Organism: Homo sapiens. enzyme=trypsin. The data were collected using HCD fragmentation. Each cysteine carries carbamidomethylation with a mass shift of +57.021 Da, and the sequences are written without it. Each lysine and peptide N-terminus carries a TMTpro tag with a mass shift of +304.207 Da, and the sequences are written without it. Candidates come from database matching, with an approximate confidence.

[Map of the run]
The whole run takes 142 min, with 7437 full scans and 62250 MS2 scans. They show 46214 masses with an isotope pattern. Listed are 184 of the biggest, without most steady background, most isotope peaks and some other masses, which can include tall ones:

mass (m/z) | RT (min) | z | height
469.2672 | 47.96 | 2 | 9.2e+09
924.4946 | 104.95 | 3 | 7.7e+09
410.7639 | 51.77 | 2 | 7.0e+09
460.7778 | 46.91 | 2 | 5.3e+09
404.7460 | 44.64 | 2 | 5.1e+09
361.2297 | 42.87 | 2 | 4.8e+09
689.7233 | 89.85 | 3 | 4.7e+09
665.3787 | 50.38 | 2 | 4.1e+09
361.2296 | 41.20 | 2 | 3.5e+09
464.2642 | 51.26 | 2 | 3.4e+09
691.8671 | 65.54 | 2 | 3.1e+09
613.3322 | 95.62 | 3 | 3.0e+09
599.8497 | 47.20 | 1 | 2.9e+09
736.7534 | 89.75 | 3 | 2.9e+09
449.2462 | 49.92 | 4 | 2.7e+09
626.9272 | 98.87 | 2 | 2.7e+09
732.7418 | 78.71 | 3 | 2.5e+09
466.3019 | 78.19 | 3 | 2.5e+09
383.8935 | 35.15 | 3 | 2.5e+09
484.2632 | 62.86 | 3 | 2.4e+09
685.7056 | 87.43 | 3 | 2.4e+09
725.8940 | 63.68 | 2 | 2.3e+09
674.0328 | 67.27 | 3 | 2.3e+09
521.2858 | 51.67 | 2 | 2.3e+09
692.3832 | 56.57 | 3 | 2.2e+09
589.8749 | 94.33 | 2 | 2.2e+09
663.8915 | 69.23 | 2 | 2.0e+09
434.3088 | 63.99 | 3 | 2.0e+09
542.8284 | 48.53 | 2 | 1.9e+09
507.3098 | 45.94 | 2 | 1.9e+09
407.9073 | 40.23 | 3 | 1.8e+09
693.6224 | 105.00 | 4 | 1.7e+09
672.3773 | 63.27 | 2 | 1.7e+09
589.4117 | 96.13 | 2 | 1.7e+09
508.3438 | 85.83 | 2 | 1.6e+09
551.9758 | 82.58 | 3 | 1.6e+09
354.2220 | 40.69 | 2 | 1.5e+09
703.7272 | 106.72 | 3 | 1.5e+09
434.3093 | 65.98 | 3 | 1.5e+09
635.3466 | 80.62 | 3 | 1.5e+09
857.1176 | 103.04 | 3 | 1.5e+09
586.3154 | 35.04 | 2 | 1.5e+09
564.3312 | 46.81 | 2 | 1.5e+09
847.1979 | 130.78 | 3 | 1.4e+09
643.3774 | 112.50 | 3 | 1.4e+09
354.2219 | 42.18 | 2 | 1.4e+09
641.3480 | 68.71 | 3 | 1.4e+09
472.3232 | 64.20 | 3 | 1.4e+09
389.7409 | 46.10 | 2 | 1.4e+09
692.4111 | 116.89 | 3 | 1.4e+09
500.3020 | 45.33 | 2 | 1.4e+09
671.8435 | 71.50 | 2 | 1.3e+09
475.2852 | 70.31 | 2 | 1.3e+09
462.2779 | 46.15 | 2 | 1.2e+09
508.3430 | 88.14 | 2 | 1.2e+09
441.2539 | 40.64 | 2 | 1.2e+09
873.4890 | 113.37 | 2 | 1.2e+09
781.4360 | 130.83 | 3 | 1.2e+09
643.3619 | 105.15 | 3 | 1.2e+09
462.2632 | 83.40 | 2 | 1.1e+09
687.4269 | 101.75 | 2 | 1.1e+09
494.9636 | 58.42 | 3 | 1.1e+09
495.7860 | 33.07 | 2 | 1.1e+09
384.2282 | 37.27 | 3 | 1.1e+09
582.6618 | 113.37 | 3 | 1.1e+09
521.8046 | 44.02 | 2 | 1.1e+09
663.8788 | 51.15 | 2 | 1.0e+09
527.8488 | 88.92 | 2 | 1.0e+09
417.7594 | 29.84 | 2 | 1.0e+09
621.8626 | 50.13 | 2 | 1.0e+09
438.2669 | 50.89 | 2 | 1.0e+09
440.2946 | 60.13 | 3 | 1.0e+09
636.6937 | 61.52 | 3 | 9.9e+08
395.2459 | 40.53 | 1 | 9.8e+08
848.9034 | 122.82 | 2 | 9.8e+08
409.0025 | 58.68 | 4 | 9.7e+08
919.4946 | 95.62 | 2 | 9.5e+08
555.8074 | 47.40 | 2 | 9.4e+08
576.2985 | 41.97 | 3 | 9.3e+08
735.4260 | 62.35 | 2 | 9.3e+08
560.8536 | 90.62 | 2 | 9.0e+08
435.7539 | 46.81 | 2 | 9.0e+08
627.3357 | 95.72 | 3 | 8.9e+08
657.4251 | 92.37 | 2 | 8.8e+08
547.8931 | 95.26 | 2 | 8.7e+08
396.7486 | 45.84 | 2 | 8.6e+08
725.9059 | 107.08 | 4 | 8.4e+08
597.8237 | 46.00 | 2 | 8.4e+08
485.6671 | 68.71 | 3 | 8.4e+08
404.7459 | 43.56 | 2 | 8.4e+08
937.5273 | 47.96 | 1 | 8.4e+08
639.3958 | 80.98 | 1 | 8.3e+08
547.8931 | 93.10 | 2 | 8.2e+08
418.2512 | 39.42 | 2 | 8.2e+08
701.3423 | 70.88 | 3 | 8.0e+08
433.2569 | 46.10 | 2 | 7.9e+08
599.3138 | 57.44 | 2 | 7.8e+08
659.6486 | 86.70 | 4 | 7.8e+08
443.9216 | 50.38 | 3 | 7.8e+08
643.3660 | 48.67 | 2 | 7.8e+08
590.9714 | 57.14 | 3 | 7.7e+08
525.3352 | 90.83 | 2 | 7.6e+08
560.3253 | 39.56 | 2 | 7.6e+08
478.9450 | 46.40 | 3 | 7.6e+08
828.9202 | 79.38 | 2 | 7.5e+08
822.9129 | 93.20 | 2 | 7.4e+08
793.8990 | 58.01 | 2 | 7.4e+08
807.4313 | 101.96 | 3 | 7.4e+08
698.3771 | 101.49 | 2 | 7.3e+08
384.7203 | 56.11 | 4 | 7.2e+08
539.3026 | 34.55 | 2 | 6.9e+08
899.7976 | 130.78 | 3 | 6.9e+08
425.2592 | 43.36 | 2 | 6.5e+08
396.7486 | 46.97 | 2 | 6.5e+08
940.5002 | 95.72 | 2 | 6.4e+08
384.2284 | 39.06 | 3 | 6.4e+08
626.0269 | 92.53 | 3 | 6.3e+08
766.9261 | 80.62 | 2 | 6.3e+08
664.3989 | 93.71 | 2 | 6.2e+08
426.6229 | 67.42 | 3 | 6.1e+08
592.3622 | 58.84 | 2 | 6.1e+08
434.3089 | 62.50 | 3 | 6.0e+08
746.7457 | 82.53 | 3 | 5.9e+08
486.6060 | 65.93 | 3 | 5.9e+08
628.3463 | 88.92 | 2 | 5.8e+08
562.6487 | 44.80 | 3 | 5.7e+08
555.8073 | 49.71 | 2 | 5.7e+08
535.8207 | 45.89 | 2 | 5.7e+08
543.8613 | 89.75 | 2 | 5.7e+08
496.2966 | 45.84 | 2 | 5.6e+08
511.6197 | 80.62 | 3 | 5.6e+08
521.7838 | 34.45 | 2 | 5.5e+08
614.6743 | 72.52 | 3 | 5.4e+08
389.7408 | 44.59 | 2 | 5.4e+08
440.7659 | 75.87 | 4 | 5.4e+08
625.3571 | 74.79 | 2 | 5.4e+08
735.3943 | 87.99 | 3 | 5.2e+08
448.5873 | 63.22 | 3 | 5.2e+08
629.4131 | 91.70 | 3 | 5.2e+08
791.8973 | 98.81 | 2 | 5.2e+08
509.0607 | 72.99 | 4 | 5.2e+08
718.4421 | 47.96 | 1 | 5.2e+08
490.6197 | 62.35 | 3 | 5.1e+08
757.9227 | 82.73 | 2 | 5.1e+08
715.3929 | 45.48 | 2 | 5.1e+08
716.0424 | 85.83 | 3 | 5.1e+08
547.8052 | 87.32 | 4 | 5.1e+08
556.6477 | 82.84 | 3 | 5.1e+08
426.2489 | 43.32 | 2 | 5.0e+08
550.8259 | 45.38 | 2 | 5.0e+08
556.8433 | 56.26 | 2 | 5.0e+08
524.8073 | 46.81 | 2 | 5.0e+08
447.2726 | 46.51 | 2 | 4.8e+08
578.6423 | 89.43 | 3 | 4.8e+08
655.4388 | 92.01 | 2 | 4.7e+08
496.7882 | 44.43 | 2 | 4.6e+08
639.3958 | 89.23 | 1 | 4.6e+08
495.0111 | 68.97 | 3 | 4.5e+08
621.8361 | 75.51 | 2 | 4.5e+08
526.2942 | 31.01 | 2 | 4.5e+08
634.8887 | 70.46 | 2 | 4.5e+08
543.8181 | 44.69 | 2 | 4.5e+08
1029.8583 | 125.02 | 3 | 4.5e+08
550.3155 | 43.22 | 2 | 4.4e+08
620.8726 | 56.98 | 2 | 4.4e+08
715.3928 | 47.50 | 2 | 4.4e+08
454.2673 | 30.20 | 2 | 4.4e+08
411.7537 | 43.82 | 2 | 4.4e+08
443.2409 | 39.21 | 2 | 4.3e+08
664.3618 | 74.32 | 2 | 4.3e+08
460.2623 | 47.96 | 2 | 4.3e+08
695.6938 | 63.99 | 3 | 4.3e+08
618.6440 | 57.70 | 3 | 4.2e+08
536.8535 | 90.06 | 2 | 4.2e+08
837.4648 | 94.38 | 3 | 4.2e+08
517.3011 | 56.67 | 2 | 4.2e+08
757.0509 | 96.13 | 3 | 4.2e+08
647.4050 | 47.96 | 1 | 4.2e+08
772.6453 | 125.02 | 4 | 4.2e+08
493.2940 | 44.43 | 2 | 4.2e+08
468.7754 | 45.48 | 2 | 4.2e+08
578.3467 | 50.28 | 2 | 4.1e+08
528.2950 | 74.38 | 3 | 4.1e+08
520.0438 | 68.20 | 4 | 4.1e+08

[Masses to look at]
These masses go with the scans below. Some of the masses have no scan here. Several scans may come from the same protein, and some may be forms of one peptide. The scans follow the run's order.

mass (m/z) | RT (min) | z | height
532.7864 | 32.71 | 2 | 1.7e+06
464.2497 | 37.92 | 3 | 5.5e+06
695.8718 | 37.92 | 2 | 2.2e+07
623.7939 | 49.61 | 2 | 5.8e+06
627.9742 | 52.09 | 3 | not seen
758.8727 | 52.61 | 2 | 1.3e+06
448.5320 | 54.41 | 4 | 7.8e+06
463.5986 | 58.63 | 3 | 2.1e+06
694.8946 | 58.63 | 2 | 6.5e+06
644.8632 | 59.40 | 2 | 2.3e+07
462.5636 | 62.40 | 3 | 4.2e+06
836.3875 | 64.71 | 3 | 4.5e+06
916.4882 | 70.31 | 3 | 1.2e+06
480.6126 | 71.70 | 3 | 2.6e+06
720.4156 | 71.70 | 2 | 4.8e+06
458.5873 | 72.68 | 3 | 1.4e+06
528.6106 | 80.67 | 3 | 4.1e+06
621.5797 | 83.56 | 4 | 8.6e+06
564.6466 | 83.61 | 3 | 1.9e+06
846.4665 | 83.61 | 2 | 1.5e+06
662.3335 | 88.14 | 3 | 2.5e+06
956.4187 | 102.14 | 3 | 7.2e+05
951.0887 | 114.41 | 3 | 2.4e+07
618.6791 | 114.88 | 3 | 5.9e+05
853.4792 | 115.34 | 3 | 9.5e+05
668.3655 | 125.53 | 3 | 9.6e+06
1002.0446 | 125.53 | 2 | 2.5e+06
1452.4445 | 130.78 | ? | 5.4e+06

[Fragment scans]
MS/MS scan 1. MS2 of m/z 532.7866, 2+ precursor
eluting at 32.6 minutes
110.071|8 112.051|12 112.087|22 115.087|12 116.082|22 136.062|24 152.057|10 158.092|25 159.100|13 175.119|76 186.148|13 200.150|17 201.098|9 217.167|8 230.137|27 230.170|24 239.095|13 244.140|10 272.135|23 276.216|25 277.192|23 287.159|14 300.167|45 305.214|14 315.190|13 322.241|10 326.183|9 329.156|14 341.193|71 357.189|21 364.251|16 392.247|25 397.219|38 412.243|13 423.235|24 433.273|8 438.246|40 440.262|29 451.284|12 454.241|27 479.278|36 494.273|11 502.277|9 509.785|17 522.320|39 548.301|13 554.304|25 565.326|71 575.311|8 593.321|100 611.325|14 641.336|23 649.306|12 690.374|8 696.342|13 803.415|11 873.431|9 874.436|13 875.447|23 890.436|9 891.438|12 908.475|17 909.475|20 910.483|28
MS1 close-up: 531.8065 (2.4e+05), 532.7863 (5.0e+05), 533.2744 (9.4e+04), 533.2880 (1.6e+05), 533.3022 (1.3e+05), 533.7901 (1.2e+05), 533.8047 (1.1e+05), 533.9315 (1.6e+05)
Ranking: {"SSNPEAR": 0.85}
From: DNA excision repair protein ERCC-6-like (ERCC6L, Q2NKX8)
Matched peaks:
ion	m/z
b3	593.32
y1	175.12
a3	565.33
b2	479.28
y4-H2O	454.24
b1	392.25
y1-NH3	158.09
imm. R-NH3	112.09
y3-H2O	357.19
a1	364.25
intact tag	305.21
a2	451.28
b6-NH3	873.43
b3-H2O	575.31
b4	690.37

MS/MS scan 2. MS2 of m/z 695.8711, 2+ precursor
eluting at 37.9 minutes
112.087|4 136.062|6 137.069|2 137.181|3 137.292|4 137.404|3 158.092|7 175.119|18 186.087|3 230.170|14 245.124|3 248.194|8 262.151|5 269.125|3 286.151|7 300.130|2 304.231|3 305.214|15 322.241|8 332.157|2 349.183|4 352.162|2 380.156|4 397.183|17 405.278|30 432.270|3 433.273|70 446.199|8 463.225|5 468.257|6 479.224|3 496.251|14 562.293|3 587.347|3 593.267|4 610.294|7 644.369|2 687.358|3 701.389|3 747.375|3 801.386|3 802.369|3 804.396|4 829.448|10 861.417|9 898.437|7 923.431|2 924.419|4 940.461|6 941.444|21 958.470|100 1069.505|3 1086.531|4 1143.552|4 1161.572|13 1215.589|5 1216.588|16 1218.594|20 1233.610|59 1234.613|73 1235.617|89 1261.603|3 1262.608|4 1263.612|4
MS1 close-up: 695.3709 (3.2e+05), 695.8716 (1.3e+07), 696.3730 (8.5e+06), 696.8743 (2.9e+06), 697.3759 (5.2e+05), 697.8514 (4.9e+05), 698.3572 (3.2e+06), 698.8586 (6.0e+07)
Ranking: {"QPGGGQVNSSR": 0.99}
From: mRNA decay activator protein ZFP36L1 (ZFP36L1, Q07352)
Matched peaks:
ion	m/z
y10	958.47
b1	433.27
a1	405.28
y10-NH3	941.44
y1	175.12
int. PGGGQ	397.18
intact tag	305.21
int. PGGGQV	496.25
b6	829.45
y9	861.42
y4-NH3	446.20
y1-NH3	158.09
y10-H2O	940.46
y2	262.15
y4	463.23
y3	349.18
imm. R-NH3	112.09
y8	804.40
b5	701.39
int. PGGG	269.13
y5	562.29
b3	587.35
p-NH3++	687.36
int. GQ	186.09
y2-NH3	245.12
y7	747.38
b4	644.37
y3-NH3	332.16
int. GGGQ	300.13

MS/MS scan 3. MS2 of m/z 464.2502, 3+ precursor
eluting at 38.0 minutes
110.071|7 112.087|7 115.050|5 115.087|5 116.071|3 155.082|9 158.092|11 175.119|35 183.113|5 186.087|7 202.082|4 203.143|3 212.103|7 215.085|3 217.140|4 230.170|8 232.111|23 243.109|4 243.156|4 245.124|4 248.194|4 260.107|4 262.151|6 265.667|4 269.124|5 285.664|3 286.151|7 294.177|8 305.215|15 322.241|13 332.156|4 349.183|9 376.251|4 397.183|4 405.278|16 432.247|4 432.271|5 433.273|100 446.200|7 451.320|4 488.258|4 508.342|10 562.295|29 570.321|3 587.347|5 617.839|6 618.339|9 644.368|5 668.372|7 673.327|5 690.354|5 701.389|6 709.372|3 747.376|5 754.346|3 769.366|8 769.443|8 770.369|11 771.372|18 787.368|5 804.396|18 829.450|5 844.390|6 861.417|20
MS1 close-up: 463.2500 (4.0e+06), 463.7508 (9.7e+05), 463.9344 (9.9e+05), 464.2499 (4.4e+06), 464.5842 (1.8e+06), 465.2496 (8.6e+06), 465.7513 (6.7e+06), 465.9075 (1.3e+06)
Same neutral mass as scan 2, in a different charge state and at about the same time. Shared peaks include scan 2's b6, y1, y2, y3, y5, y7, y8 and y9.
Ranking: {"QPGGGQVNSSR": 0.99}
From: mRNA decay activator protein ZFP36L1 (ZFP36L1, Q07352)
Matched peaks:
ion	m/z
b1	433.27
y1	175.12
y5	562.30
y9	861.42
y8	804.40
a1	405.28
intact tag	305.22
y1-NH3	158.09
y3	349.18
int. PG	155.08
int. PGG	212.10
int. GQ	186.09
y4-NH3	446.20
imm. R-NH3	112.09
y9-NH3	844.39
b5	701.39
y2	262.15
y7	747.38
int. GG	115.05
y6	690.35
b4	644.37
y6-NH3	673.33
b3	587.35
b6	829.45
int. PGGG	269.12
y8-NH3	787.37
y3-NH3	332.16
int. PGGGQ	397.18
y2-NH3	245.12
int. GGQ	243.11
int. NS	202.08
b3-NH3	570.32

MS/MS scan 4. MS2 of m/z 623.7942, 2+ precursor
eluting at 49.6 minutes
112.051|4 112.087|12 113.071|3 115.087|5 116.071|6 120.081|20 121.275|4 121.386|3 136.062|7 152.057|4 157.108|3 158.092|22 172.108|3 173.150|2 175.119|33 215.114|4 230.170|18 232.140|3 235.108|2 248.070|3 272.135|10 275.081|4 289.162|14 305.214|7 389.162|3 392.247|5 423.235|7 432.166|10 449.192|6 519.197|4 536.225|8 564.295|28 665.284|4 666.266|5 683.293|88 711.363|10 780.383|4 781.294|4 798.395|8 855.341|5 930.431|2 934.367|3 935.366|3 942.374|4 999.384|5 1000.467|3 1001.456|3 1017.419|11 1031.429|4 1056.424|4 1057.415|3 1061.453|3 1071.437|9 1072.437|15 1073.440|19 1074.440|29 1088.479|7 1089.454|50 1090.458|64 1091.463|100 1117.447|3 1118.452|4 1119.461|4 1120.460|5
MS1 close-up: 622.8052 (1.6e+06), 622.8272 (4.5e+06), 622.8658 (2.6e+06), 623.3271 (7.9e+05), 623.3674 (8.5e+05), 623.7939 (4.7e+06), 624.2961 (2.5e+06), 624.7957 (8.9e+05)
Ranking: {"SGDFSCGGR": 0.99}
From: Low-density lipoprotein receptor (LDLR, P01130)
Matched peaks:
ion	m/z
y6	683.29
y1	175.12
b3	564.30
y1-NH3	158.09
imm. F	120.08
y3	289.16
imm. R-NH3	112.09
y4-NH3	432.17
b4	711.36
y3-NH3	272.14
b5	798.40
y5	536.23
intact tag	305.21
y4	449.19
b1	392.25
y6-NH3	666.27
y8	855.34
y5-NH3	519.20
y6-H2O	665.28
int. CGG	275.08
b5-H2O	780.38
y2-NH3	215.11
y7-NH3	781.29
y2	232.14
y1-H2O	157.11

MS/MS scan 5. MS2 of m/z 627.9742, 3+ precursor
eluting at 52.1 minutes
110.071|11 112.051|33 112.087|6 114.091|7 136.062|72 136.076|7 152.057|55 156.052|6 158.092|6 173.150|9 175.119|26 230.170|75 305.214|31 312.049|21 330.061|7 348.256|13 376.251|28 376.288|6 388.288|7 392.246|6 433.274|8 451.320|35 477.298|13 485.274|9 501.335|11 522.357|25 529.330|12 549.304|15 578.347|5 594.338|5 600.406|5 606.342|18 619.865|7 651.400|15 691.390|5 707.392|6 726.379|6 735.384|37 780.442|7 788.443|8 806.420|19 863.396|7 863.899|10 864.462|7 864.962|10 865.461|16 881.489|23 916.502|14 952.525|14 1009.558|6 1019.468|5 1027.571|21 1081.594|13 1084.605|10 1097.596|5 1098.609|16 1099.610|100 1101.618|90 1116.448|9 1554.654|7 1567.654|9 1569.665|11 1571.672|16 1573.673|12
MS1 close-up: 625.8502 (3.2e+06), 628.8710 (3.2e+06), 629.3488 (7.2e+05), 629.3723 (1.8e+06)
Ranking: {"QCDREYDCK": 0.90}
From: Low-density lipoprotein receptor (LDLR, P01130)
Matched peaks:
ion	m/z
y1	451.32
intact tag	305.21
b1	433.27
imm. Y	136.08
imm. R-NH3	112.09
y3	726.38

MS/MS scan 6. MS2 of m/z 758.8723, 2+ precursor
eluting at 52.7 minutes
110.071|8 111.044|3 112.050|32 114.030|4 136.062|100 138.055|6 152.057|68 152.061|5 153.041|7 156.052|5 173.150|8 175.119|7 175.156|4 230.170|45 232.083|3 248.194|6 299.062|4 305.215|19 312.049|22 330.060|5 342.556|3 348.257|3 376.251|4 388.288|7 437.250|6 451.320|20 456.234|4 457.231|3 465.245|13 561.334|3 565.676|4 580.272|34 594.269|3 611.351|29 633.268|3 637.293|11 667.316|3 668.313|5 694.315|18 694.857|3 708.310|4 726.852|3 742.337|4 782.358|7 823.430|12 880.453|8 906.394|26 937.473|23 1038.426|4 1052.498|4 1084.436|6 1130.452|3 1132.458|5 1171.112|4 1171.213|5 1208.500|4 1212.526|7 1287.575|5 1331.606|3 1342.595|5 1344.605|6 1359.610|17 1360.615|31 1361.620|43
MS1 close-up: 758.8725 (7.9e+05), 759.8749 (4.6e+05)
Ranking: {"CDGGPDCK": 0.99}
From: Low-density lipoprotein receptor (LDLR, P01130)
Matched peaks:
ion	m/z
b2	580.27
y2	611.35
b6	906.39
y6	937.47
y1	451.32
intact tag	305.22
b4	694.32
b1	465.25
y4	823.43
b3	637.29
y5	880.45
a1	437.25
y7	1052.50

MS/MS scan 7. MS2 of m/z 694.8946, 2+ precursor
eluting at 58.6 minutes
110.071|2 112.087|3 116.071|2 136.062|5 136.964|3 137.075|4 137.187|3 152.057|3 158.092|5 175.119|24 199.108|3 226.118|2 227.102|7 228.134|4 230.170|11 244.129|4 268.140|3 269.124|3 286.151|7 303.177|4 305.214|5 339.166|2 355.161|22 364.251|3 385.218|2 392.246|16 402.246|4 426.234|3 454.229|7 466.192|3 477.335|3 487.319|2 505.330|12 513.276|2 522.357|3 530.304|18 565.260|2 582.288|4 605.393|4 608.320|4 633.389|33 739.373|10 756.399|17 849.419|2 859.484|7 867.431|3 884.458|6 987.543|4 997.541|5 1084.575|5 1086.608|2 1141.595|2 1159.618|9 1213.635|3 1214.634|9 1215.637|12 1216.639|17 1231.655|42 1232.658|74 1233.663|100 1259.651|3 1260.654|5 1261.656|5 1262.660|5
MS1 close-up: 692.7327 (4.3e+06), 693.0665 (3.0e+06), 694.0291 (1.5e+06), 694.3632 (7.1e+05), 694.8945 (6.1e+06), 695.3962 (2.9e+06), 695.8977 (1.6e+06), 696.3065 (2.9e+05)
Ranking: {"SIQPEQVQR": 0.99}
From: Proton-coupled zinc antiporter SLC30A9, mitochondrial (SLC30A9, Q6PML9)
Matched peaks:
ion	m/z
b3	633.39
y1	175.12
int. QPE	355.16
y4	530.30
y6	756.40
b1	392.25
b2	505.33
y6-NH3	739.37
int. PEQV	454.23
y2-NH3	286.15
b5	859.48
y7	884.46
y8	997.54
y1-NH3	158.09
intact tag	305.21
y2	303.18
b6	987.54
int. PEQVQ	582.29
a3	605.39
y3	402.25
y7-NH3	867.43
a1	364.25
a2	477.34
imm. R-NH3	112.09
y4-NH3	513.28
y3-NH3	385.22
b2-H2O	487.32
b7	1086.61

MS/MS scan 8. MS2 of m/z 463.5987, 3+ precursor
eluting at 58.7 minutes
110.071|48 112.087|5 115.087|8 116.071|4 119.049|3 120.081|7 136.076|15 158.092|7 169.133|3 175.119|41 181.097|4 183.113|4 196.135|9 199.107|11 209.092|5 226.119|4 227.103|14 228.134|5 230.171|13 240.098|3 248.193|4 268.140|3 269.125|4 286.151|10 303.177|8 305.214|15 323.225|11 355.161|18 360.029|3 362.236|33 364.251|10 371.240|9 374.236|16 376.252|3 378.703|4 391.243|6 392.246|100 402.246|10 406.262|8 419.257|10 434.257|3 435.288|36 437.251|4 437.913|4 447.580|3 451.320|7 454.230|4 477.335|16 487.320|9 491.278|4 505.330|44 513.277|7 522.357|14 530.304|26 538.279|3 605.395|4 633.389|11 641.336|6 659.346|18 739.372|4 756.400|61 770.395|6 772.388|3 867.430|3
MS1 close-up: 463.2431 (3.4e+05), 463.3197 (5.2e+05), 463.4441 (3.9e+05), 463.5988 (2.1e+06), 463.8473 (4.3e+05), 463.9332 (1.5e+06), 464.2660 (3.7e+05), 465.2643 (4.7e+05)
Same neutral mass as scan 7, in a different charge state and at about the same time. Recurring here: that scan's b1, b2, b3, y1, y2, y3, y4 and y6.
Ranking: {"SIQPEQVQR": 0.99}
From: Proton-coupled zinc antiporter SLC30A9, mitochondrial (SLC30A9, Q6PML9)
Matched peaks:
ion	m/z
b1	392.25
y6	756.40
b2	505.33
y1	175.12
y4	530.30
y5	659.35
int. QPE	355.16
a2	477.34
intact tag	305.21
int. PE	227.10
b3	633.39
int. PE-CO	199.11
y2-NH3	286.15
a1	364.25
y3	402.25
b2-H2O	487.32
y2	303.18
y4-NH3	513.28
y1-NH3	158.09
y5-H2O	641.34
imm. R-NH3	112.09
int. PE-H2O	209.09
int. QV	228.13
int. QP	226.12
int. PEQV	454.23
a3	605.40
y6++	378.70
y6-NH3	739.37
y7-NH3	867.43

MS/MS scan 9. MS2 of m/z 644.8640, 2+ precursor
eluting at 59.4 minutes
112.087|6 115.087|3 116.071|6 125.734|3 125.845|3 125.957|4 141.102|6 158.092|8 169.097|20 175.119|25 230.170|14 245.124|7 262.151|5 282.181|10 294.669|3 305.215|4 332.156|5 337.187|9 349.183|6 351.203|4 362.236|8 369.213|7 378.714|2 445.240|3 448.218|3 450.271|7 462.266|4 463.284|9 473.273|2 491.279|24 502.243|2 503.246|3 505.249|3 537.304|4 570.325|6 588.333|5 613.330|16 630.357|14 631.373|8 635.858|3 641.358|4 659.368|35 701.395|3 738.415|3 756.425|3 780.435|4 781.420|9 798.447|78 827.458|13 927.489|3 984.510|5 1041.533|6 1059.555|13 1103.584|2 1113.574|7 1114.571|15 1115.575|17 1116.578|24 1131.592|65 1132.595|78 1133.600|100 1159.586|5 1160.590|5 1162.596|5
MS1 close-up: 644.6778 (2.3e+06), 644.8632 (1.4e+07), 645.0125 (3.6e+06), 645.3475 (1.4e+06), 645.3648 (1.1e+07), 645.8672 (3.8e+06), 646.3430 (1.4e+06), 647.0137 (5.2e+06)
Ranking: {"GEPAPALSSR": 0.99}
From: mRNA decay activator protein ZFP36L1 (ZFP36L1, Q07352)
Matched peaks:
ion	m/z
y8	798.45
b4	659.37
y1	175.12
b2	491.28
y6-NH3	613.33
y6	630.36
b6	827.46
int. PAL	282.18
y8-NH3	781.42
int. PAPA	337.19
a2	463.28
a4	631.37
b1	362.24
y1-NH3	158.09
int. PAPAL	450.27
y2-NH3	245.12
int. PALS	369.21
b3-H2O	570.33
imm. R-NH3	112.09
y3	349.18
y2	262.15
b3	588.33
y3-NH3	332.16
y4	462.27
b4-H2O	641.36
y8-H2O	780.44
int. PAPALS	537.30
y7++	351.20
intact tag	305.22
b5	756.43
b5-H2O	738.42
y4-NH3	445.24
y9	927.49
p-H2O++	635.86
y7	701.40
b2-H2O	473.27

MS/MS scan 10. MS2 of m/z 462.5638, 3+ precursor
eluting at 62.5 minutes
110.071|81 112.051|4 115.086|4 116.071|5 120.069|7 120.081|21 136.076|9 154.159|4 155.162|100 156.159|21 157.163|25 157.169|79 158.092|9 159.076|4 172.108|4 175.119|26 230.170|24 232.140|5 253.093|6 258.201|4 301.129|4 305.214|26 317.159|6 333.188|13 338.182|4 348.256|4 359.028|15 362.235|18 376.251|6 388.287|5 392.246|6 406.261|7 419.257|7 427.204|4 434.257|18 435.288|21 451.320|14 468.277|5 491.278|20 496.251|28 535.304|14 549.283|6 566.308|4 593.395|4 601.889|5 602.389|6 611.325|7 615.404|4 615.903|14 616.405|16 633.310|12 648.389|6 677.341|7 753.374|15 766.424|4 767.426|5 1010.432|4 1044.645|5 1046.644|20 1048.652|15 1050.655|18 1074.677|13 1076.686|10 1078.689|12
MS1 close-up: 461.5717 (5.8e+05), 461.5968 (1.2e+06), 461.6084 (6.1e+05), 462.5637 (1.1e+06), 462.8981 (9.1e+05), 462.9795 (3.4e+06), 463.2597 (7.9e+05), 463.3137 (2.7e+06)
Ranking: {"ADFDHYTGR": 0.99}
From: Pleckstrin homology-like domain family B member 2 (PHLDB2, Q86SQ0)
Matched peaks:
ion	m/z
imm. H	110.07
y4	496.25
intact tag	305.21
y1	175.12
imm. F	120.08
b2	491.28
b4	753.37
y3	333.19
y5	633.31
y1-NH3	158.09
imm. Y	136.08
b1	376.25
y5++	317.16
y2	232.14
y8	1010.43
a1	348.26

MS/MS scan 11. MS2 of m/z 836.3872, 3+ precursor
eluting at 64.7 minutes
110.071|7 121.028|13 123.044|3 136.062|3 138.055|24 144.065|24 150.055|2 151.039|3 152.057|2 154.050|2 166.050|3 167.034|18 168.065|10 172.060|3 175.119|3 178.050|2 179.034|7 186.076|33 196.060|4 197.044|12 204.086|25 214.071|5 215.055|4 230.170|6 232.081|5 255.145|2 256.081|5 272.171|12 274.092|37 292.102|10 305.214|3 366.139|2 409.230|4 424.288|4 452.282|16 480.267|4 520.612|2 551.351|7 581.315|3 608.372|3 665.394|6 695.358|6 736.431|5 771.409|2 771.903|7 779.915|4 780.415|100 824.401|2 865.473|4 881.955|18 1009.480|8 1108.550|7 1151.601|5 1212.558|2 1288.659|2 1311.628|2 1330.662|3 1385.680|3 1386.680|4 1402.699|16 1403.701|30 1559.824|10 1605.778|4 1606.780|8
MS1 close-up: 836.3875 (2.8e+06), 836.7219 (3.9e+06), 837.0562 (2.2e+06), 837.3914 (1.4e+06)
Ranking: {"FVGGAENT(+947.32)AHPR": 0.90}
From: Insulin-like growth factor-binding protein 5 (IGFBP5, P24593)
Matched peaks:
ion	m/z
Y0++	780.42
NeuAc-H2O	274.09
HexNAc-H2O	186.08
HexNAc	204.09
HexNAc fragment	138.06
HexNAc fragment	144.07
Y1++	881.96
b1	452.28
y2	272.17
Y0	1559.82
HexNAc-2H2O	168.07
NeuAc	292.10
y10	1009.48
imm. H	110.07
b2	551.35
y11	1108.55
y6	695.36
b4	665.39
b5	736.43
b9	1151.60
a1	424.29
y4	480.27
y3	409.23
b6	865.47
y1	175.12
intact tag	305.21
y5	581.32
b3	608.37
b10	1288.66
y2-NH3	255.15
HexHexNAc	366.14
Y0+++	520.61
y7	824.40

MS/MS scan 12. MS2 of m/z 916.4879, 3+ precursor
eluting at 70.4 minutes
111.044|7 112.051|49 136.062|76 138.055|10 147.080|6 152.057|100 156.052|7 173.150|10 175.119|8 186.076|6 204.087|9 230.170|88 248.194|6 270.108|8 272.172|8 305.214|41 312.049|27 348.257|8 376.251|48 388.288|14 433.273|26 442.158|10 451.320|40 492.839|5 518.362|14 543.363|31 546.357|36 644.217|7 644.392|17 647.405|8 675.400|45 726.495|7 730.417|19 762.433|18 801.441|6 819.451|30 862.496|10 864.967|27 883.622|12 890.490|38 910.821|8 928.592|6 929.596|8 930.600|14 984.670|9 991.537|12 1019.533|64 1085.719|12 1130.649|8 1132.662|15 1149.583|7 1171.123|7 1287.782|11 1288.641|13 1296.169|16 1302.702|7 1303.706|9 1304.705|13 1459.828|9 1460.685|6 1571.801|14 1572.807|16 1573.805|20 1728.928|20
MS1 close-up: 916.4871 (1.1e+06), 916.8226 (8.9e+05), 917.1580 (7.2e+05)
Ranking: {"AGLESGAEPGDGDSDTTKK": 0.99}
From: H/ACA ribonucleoprotein complex subunit DKC1 (DKC1, O60832)
Matched peaks:
ion	m/z
b8	1019.53
b1	376.25
b4	675.40
intact tag	305.21
y1	451.32
b7	890.49
b3	546.36
y4++	543.36
b6	819.45
y11++	864.97
b2	433.27
y11	1728.93
y8++	730.42
b5	762.43
y6++	644.39
a3	518.36
b11	1288.64
y2	883.62
y4	1085.72
a8	991.54
y6	1287.78
a7	862.50
int. PGDGD	442.16
y3	984.67
y8	1459.83
p-NH3+++	910.82
a1	348.26
int. PGD	270.11
a4	647.41
y17-NH3++	1149.58
b6-H2O	801.44
b13	1460.69
y3++	492.84

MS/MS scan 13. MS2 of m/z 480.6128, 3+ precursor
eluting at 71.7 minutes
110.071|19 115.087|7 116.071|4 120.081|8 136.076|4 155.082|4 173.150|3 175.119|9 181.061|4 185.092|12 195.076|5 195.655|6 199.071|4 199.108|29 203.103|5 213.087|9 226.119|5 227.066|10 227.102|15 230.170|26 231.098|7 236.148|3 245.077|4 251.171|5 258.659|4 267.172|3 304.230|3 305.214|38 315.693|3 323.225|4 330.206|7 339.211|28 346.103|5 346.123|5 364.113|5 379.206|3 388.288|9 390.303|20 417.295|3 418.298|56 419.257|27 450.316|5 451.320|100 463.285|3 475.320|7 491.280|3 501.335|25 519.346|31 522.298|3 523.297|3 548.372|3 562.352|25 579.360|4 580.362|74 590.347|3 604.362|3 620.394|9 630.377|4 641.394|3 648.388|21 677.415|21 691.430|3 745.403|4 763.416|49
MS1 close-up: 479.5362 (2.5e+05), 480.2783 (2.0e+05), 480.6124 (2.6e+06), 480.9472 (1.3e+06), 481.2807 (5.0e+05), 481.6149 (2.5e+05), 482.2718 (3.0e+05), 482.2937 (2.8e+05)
Ranking: {"LTEDPEK": 0.98}
From: Nicotinate phosphoribosyltransferase (NAPRT, Q6XQN6)
Matched peaks:
ion	m/z
y1	451.32
y2	580.36
b1	418.30
b4	763.42
intact tag	305.21
b2	519.35
int. PE-CO	199.11
y3++	339.21
y2-H2O	562.35
b2-H2O	501.34
b3	648.39
y3	677.42
a1	390.30
int. PE	227.10
int. DP-CO	185.09
int. ED-H2O	227.07
int. DP	213.09
a3	620.39
y3-H2O++	330.21
int. TE	231.10
int. TE-CO	203.10
int. TED	346.12
b3-H2O	630.38
int. ED	245.08
b4-H2O	745.40

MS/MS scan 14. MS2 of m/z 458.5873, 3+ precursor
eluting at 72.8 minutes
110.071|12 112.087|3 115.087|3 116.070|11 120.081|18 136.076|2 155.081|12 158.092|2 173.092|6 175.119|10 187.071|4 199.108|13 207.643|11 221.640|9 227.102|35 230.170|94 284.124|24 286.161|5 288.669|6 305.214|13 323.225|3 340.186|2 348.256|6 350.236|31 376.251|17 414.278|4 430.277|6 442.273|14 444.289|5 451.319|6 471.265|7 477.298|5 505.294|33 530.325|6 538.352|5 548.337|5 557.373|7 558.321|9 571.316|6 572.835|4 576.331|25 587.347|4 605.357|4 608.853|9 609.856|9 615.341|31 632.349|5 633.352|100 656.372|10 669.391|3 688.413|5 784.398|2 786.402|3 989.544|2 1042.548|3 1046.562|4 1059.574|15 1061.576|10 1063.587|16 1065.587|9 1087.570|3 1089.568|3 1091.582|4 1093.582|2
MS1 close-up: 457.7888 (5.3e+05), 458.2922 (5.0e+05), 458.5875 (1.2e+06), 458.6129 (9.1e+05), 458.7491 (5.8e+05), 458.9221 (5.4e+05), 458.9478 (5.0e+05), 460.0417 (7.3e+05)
Ranking: {"HEFPELAAR": 0.90}
From: Protein unc-13 homolog D (UNC13D, Q70J99)
Matched peaks:
ion	m/z
imm. F	120.08
b1	442.27
intact tag	305.21
imm. H	110.07
y6	656.37
y1	175.12
b1++	221.64
y4	430.28
b2	571.32
b2++	286.16
a1	414.28
imm. R-NH3	112.09
y1-NH3	158.09

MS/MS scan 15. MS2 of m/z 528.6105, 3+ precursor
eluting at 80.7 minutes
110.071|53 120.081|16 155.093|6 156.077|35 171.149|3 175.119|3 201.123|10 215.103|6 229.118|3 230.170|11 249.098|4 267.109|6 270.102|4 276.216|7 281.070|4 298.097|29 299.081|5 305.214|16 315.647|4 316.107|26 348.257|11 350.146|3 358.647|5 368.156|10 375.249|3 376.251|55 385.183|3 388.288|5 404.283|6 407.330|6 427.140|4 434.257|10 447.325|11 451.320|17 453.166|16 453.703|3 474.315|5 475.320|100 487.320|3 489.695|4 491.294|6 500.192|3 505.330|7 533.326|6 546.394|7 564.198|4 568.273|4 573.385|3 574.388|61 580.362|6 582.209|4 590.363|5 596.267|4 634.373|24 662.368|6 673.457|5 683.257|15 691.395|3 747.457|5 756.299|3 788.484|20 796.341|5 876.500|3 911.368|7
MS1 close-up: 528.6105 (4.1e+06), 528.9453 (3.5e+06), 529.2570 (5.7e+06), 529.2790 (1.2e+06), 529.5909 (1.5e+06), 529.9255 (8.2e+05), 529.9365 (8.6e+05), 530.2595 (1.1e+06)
Ranking: {"AVVVDITEHCH": 0.99}
From: High affinity copper uptake protein 1 (SLC31A1, O15431)
Matched peaks:
ion	m/z
b2	475.32
b3	574.39
b1	376.25
imm. H	110.07
y1	156.08
y2-H2O	298.10
y2	316.11
b5	788.48
intact tag	305.21
y3	453.17
y5	683.26
a1	348.26
a2	447.33
int. TEH	368.16
int. DI-CO	201.12
y7	911.37
a3	546.39
int. VD	215.10
int. EH	267.11
b4	673.46
y6	796.34
int. EHC	427.14
y4	582.21
y4-H2O	564.20
int. EH-H2O	249.10
int. DI	229.12
int. TEH-H2O	350.15

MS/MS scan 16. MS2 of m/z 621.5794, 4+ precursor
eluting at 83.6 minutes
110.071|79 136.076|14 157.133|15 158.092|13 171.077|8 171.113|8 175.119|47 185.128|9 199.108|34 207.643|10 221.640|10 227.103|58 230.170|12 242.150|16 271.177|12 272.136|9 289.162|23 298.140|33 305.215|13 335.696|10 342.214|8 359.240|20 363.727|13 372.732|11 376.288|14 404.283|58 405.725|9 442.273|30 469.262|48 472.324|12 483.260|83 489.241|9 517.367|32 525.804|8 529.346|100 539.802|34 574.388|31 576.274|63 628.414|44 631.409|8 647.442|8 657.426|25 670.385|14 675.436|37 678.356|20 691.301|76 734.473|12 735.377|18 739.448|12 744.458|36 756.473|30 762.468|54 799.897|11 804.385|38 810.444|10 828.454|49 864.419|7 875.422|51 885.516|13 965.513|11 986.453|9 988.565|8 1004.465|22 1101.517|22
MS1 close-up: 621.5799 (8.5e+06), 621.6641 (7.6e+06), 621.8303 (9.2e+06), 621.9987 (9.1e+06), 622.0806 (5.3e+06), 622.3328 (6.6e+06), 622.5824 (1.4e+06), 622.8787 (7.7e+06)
Ranking: {"HIDSAHLYNNEEQVGLAIR": 0.99}
From: Aldo-keto reductase family 1 member C1 (AKR1C1, Q04828) (or a close relative)
Matched peaks:
ion	m/z
y5	529.35
b6++	483.26
imm. H	110.07
b5	828.45
y1	175.12
y6	628.41
b7++	539.80
y7	756.47
b1	442.27
b9++	678.36
y3	359.24
b10++	735.38
int. GLA	242.15
int. LA-CO	157.13
b3	670.39
imm. Y	136.08
y8	885.52
intact tag	305.22
y1-NH3	158.09
y7-NH3	739.45
y4	472.32
y2-NH3	271.18
b6	965.51
b11++	799.90
b1++	221.64
b5-H2O	810.44
b3++	335.70
b5-H2O++	405.73
int. LA	185.13
y3-NH3	342.21
int. GL	171.11
b12++	864.42

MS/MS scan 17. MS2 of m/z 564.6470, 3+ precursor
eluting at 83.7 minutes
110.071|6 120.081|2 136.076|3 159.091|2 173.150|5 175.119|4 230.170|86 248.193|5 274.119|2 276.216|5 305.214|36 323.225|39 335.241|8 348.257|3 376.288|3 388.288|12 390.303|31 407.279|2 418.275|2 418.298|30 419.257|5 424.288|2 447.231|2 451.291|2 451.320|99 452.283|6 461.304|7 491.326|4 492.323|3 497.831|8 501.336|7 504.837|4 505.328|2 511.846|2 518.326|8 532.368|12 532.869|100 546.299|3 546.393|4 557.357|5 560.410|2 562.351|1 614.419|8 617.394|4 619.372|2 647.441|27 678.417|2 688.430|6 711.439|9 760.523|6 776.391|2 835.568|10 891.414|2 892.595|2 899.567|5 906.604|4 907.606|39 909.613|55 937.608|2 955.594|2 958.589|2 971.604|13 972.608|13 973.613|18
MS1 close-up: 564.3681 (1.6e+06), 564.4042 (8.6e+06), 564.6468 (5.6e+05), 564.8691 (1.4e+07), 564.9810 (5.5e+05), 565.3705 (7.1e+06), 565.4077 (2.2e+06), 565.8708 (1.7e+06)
Ranking: {"NVVALDTEVASNR": 0.90}
From: Low-density lipoprotein receptor (LDLR, P01130)
Matched peaks:
ion	m/z
intact tag	305.21
b2	518.33
b4	688.43
b1	419.26
b3	617.39
y1	175.12
y5	546.30
y4	447.23
y7	776.39
y8	891.41

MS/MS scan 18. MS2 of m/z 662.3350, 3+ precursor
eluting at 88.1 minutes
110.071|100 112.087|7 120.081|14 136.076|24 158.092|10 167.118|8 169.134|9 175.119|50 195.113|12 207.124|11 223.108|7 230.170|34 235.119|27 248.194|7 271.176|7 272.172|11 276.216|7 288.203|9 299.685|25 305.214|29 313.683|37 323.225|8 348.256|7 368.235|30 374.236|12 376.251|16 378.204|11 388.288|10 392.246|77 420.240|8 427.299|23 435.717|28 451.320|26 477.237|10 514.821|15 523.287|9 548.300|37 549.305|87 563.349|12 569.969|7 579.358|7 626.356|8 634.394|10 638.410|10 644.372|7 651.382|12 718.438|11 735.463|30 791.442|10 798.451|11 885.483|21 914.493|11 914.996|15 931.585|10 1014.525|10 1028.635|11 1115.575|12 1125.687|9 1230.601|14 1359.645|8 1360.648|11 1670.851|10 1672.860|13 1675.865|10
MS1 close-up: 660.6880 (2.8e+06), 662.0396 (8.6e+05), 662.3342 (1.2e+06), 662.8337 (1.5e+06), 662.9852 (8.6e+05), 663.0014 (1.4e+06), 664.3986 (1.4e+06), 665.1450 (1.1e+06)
Ranking: {"SPHEDTESFTVYLR": 0.99}
From: Proton-coupled zinc antiporter SLC30A9, mitochondrial (SLC30A9, Q6PML9)
Matched peaks:
ion	m/z
imm. H	110.07
b1	392.25
y1	175.12
b3++	313.68
intact tag	305.21
b5++	435.72
int. PH	235.12
imm. Y	136.08
y7	885.48
imm. F	120.08
y10	1230.60
y5	651.38
y9	1115.58
b4++	378.20
int. PH-CO	207.12
y11 13C	1360.65
y6	798.45
y1-NH3	158.09
y8	1014.53
b6-H2O++	477.24
y2	288.20
b3	626.36
y11	1359.65
imm. R-NH3	112.09
y2-NH3	271.18

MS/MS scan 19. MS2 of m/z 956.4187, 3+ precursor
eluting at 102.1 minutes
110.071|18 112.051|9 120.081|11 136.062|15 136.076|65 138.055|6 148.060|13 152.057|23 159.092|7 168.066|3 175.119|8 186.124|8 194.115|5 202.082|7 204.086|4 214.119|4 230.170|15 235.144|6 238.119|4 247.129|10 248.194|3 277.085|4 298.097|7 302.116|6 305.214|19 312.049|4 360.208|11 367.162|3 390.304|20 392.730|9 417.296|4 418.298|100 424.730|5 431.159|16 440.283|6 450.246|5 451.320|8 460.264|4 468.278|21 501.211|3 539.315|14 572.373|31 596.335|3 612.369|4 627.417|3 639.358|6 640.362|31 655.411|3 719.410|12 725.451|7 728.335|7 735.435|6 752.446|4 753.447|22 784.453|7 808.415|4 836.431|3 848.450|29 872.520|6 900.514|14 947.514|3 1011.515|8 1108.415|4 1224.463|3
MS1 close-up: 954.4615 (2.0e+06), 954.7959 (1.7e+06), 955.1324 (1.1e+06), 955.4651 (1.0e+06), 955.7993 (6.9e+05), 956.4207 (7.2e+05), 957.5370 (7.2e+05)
Ranking: {"LPGM(+15.99)EYVDGDFQCHTFDSSNVE": 0.90}
From: Insulin-like growth factor-binding protein 5 (IGFBP5, P24593)
Matched peaks:
ion	m/z
b1	418.30
imm. Y	136.08
b3	572.37
b5	848.45
a1	390.30
intact tag	305.21
imm. H	110.07
int. PGM(+15.99)E	431.16
y1	148.06
b4	719.41
imm. F	120.08
y2	247.13
int. NV-CO	186.12
b6	1011.52
int. SN	202.08
int. CH	298.10
b5-CH4SO	784.45
int. PGM(+15.99)	302.12
int. M(+15.99)E	277.09
int. NV	214.12
b4-CH4SO	655.41
int. HTFD	501.21
b6-CH4SO	947.51

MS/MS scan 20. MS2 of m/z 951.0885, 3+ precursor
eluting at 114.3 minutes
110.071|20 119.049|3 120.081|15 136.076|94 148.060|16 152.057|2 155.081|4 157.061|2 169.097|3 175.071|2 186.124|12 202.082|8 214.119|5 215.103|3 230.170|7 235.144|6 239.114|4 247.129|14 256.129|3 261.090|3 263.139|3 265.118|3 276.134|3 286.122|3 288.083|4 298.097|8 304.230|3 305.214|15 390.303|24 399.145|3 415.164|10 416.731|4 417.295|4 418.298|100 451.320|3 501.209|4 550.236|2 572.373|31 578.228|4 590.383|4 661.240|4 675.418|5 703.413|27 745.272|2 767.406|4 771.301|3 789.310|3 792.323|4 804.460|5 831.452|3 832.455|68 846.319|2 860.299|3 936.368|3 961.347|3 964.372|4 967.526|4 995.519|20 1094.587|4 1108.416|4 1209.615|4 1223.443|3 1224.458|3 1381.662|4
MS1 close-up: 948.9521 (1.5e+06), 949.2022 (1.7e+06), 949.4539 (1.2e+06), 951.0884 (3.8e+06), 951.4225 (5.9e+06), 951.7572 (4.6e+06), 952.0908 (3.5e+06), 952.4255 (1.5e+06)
Against scan 19, this peptide measures about 15.99 Da lighter. The peaks in common include scan 19's b1, b3, y1 and y2. Shifted by that mass: that scan's b4 to 703.41, b5 to 832.46, b6 to 995.52.
Ranking: {"LPGMEYVDGDFQCHTFDSSNVE": 0.90}
From: Insulin-like growth factor-binding protein 5 (IGFBP5, P24593)
Matched peaks:
ion	m/z
b1	418.30
imm. Y	136.08
b5	832.46
b3	572.37
b4	703.41
a1	390.30
b6	995.52
imm. H	110.07
y1	148.06
intact tag	305.21
imm. F	120.08
y2	247.13
int. NV-CO	186.12
int. PGME	415.16
int. CH	298.10
int. SN	202.08
int. YV-CO	235.14
int. NV	214.12
a5	804.46
a4	675.42
b7	1094.59
int. HT	239.11
int. DGD	288.08
b8	1209.62
a6	967.53
int. HTFD	501.21
int. PGMEY	578.23
b10	1381.66
int. PG	155.08
int. ME	261.09
int. PGM	286.12
int. CHT	399.15
int. FQ	276.13
int. YV	263.14
int. VD	215.10
int. SS	175.07
int. SS-H2O	157.06

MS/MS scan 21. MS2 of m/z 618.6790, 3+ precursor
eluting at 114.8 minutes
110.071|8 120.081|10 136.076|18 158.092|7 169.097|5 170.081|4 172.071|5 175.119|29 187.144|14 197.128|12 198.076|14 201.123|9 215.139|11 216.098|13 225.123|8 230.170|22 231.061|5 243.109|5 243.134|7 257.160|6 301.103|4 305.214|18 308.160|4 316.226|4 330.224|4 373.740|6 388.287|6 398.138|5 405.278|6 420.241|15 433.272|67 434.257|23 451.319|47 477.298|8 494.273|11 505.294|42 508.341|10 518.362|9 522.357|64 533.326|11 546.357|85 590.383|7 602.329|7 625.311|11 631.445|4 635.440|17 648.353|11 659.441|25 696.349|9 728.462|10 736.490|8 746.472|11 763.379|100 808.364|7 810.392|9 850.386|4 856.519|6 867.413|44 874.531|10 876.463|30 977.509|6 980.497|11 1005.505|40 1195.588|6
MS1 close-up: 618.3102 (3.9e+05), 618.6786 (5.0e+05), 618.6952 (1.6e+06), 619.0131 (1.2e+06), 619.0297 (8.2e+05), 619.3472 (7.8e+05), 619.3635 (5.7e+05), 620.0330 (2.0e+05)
Ranking: {"QLISQIGNAMGYVR": 0.99}
From: WASH complex subunit 4 (WASHC4, Q2M389)
Matched peaks:
ion	m/z
b2	546.36
b1	433.27
y8	867.41
y1	175.12
b3	659.44
intact tag	305.21
imm. Y	136.08
y9	980.50
b4	746.47
y5	625.31
y4	494.27
b4-H2O	728.46
b5	874.53
y6	696.35
a2	518.36
y7	810.39
y1-NH3	158.09
y2-NH3	257.16
b5-H2O	856.52
a1	405.28
y11	1195.59
int. GNA	243.11
y8-NH3	850.39
a3	631.45
Probable second peptide in the scan: DIDDLELTLAK (3+, m/z 618.70): y1 451.32, y2 522.36, b2 533.33, y3 635.44, b3 648.35, y4 736.49, b4 763.38, b5 876.46, b6 1005.51

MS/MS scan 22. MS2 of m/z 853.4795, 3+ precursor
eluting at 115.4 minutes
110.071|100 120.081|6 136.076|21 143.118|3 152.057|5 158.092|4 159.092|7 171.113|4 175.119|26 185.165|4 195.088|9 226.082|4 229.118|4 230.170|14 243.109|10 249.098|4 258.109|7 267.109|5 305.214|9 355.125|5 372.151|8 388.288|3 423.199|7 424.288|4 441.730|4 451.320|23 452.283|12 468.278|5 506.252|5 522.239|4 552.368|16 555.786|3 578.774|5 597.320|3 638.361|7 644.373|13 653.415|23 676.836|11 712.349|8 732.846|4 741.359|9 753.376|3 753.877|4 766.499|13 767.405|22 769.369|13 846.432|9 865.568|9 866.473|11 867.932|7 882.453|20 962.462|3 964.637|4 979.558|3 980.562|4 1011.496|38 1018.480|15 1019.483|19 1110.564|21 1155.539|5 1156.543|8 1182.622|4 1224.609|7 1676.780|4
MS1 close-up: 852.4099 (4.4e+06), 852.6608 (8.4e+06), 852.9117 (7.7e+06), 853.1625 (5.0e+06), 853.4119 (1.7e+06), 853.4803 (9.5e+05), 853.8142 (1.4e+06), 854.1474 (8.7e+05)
Ranking: {"YEDGIEVNQEIVVITTK": 0.99}
From: H/ACA ribonucleoprotein complex subunit DKC1 (DKC1, O60832)
Matched peaks:
ion	m/z
b6	1011.50
y3	653.42
y1	451.32
b7	1110.56
imm. Y	136.08
b5	882.45
y2	552.37
b4	769.37
y4	766.50
intact tag	305.21
y5	865.57
int. NQE	372.15
b3	712.35
b8	1224.61
b1	468.28
y6	964.64
b2	597.32
Probable second peptide in the scan: FWEVISDEHGIDPTGTYHGDSDLQLDR (4+, m/z 852.41): y1 175.12, b2 638.36, y5 644.37, b3 767.41, y7 846.43, b4 866.47, b5 979.56, y9 1018.48, y10 1155.54

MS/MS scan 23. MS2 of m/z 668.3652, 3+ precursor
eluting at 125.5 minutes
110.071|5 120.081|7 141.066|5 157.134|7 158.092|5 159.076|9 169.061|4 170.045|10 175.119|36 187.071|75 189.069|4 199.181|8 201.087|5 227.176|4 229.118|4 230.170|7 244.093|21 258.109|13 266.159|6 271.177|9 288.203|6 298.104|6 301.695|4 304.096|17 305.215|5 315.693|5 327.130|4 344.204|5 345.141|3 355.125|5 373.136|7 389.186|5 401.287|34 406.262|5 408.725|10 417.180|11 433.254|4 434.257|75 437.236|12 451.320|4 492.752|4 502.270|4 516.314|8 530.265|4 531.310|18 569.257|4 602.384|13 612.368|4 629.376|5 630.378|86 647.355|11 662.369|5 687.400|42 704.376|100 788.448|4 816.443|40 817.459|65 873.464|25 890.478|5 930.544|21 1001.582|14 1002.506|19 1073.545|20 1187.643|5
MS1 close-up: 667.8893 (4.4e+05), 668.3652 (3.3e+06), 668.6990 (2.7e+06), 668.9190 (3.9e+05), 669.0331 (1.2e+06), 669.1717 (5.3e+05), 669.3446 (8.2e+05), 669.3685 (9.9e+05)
Ranking: {"EPVGEGEALLGMDLLR": 0.99}
From: Secernin-2 (SCRN2, Q96FV2)
Matched peaks:
ion	m/z
y6	704.38
b3	630.38
int. GE	187.07
b1	434.26
y7	817.46
b4	687.40
b5	816.44
y1	175.12
y3	401.29
b6	873.46
int. GEG	244.09
y8	930.54
b8	1073.55
b7	1002.51
b2	531.31
int. GMD	304.10
y9	1001.58
a3	602.38
int. GEA	258.11
y5	647.36
int. LGMD	417.18
y2-NH3	271.18
int. GE-CO	159.08
y4	516.31
int. LL-CO	199.18
int. GEGE	373.14
y2	288.20
a1	406.26
int. EA	201.09
intact tag	305.22
y11	1187.64
y1-NH3	158.09
b3-H2O	612.37
a5	788.45
int. LL	227.18
int. PVGEGE	569.26
int. DL	229.12
int. GE-H2O	169.06
int. GM	189.07

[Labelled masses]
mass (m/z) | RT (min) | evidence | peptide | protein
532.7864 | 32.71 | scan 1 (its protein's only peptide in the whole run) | SSNPEAR | ERCC6L (rests on one peptide)
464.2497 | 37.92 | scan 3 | QPGGGQVNSSR | ZFP36L1
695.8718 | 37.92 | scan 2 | QPGGGQVNSSR | ZFP36L1
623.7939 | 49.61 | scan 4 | SGDFSCGGR | LDLR
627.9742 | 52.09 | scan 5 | QCDREYDCK | LDLR
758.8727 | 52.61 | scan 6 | CDGGPDCK | LDLR
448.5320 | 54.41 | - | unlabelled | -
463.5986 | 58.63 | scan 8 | SIQPEQVQR | SLC30A9
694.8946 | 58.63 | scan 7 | SIQPEQVQR | SLC30A9
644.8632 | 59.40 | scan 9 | GEPAPALSSR | ZFP36L1
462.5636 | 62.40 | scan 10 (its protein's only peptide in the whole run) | ADFDHYTGR | PHLDB2 (rests on one peptide)
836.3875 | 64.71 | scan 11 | FVGGAENT(+947.32)AHPR | IGFBP5
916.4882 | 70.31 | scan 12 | AGLESGAEPGDGDSDTTKK | DKC1
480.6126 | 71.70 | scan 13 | LTEDPEK | NAPRT
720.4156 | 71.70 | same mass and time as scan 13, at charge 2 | LTEDPEK | NAPRT
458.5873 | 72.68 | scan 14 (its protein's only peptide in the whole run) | HEFPELAAR | UNC13D (rests on one peptide)
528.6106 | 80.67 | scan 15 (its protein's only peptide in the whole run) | AVVVDITEHCH | SLC31A1 (rests on one peptide)
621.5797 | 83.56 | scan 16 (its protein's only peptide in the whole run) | HIDSAHLYNNEEQVGLAIR | AKR1C1 (or a close relative) (rests on one peptide)
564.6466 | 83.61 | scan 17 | NVVALDTEVASNR | LDLR
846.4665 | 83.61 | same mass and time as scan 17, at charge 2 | NVVALDTEVASNR | LDLR
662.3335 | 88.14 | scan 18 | SPHEDTESFTVYLR | SLC30A9
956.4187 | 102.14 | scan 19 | LPGM(+15.99)EYVDGDFQCHTFDSSNVE | IGFBP5
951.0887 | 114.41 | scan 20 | LPGMEYVDGDFQCHTFDSSNVE | IGFBP5
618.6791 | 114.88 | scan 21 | QLISQIGNAMGYVR | WASHC4
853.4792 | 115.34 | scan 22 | YEDGIEVNQEIVVITTK | DKC1
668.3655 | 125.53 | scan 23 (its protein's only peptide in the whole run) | EPVGEGEALLGMDLLR | SCRN2 (rests on one peptide)
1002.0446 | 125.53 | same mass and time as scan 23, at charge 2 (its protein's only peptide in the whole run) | EPVGEGEALLGMDLLR | SCRN2 (rests on one peptide)
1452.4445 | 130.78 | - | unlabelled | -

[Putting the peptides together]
- Scans 2, 3 and 9: 2 peptides of mRNA decay activator protein ZFP36L1 (ZFP36L1, Q07352). These scans cover residues 73-82 and 104-114 of its 338 residues.
- Scans 4, 5, 6 and 17: 4 peptides of Low-density lipoprotein receptor (LDLR, P01130). These scans cover residues 70-78, 216-223, 254-262 and 428-440 of its 860 residues.
- Scans 7, 8 and 18: 2 peptides of Proton-coupled zinc antiporter SLC30A9, mitochondrial (SLC30A9, Q6PML9). These scans cover residues 157-170 and 453-461 of its 568 residues.
- Scans 11, 19 and 20: 2 peptides of Insulin-like growth factor-binding protein 5 (IGFBP5, P24593). These scans cover residues 165-176 and 251-272 of its 272 residues.
- Scans 12 and 22: 2 peptides of H/ACA ribonucleoprotein complex subunit DKC1 (DKC1, O60832). These scans cover residues 323-339 and 481-499 of its 514 residues.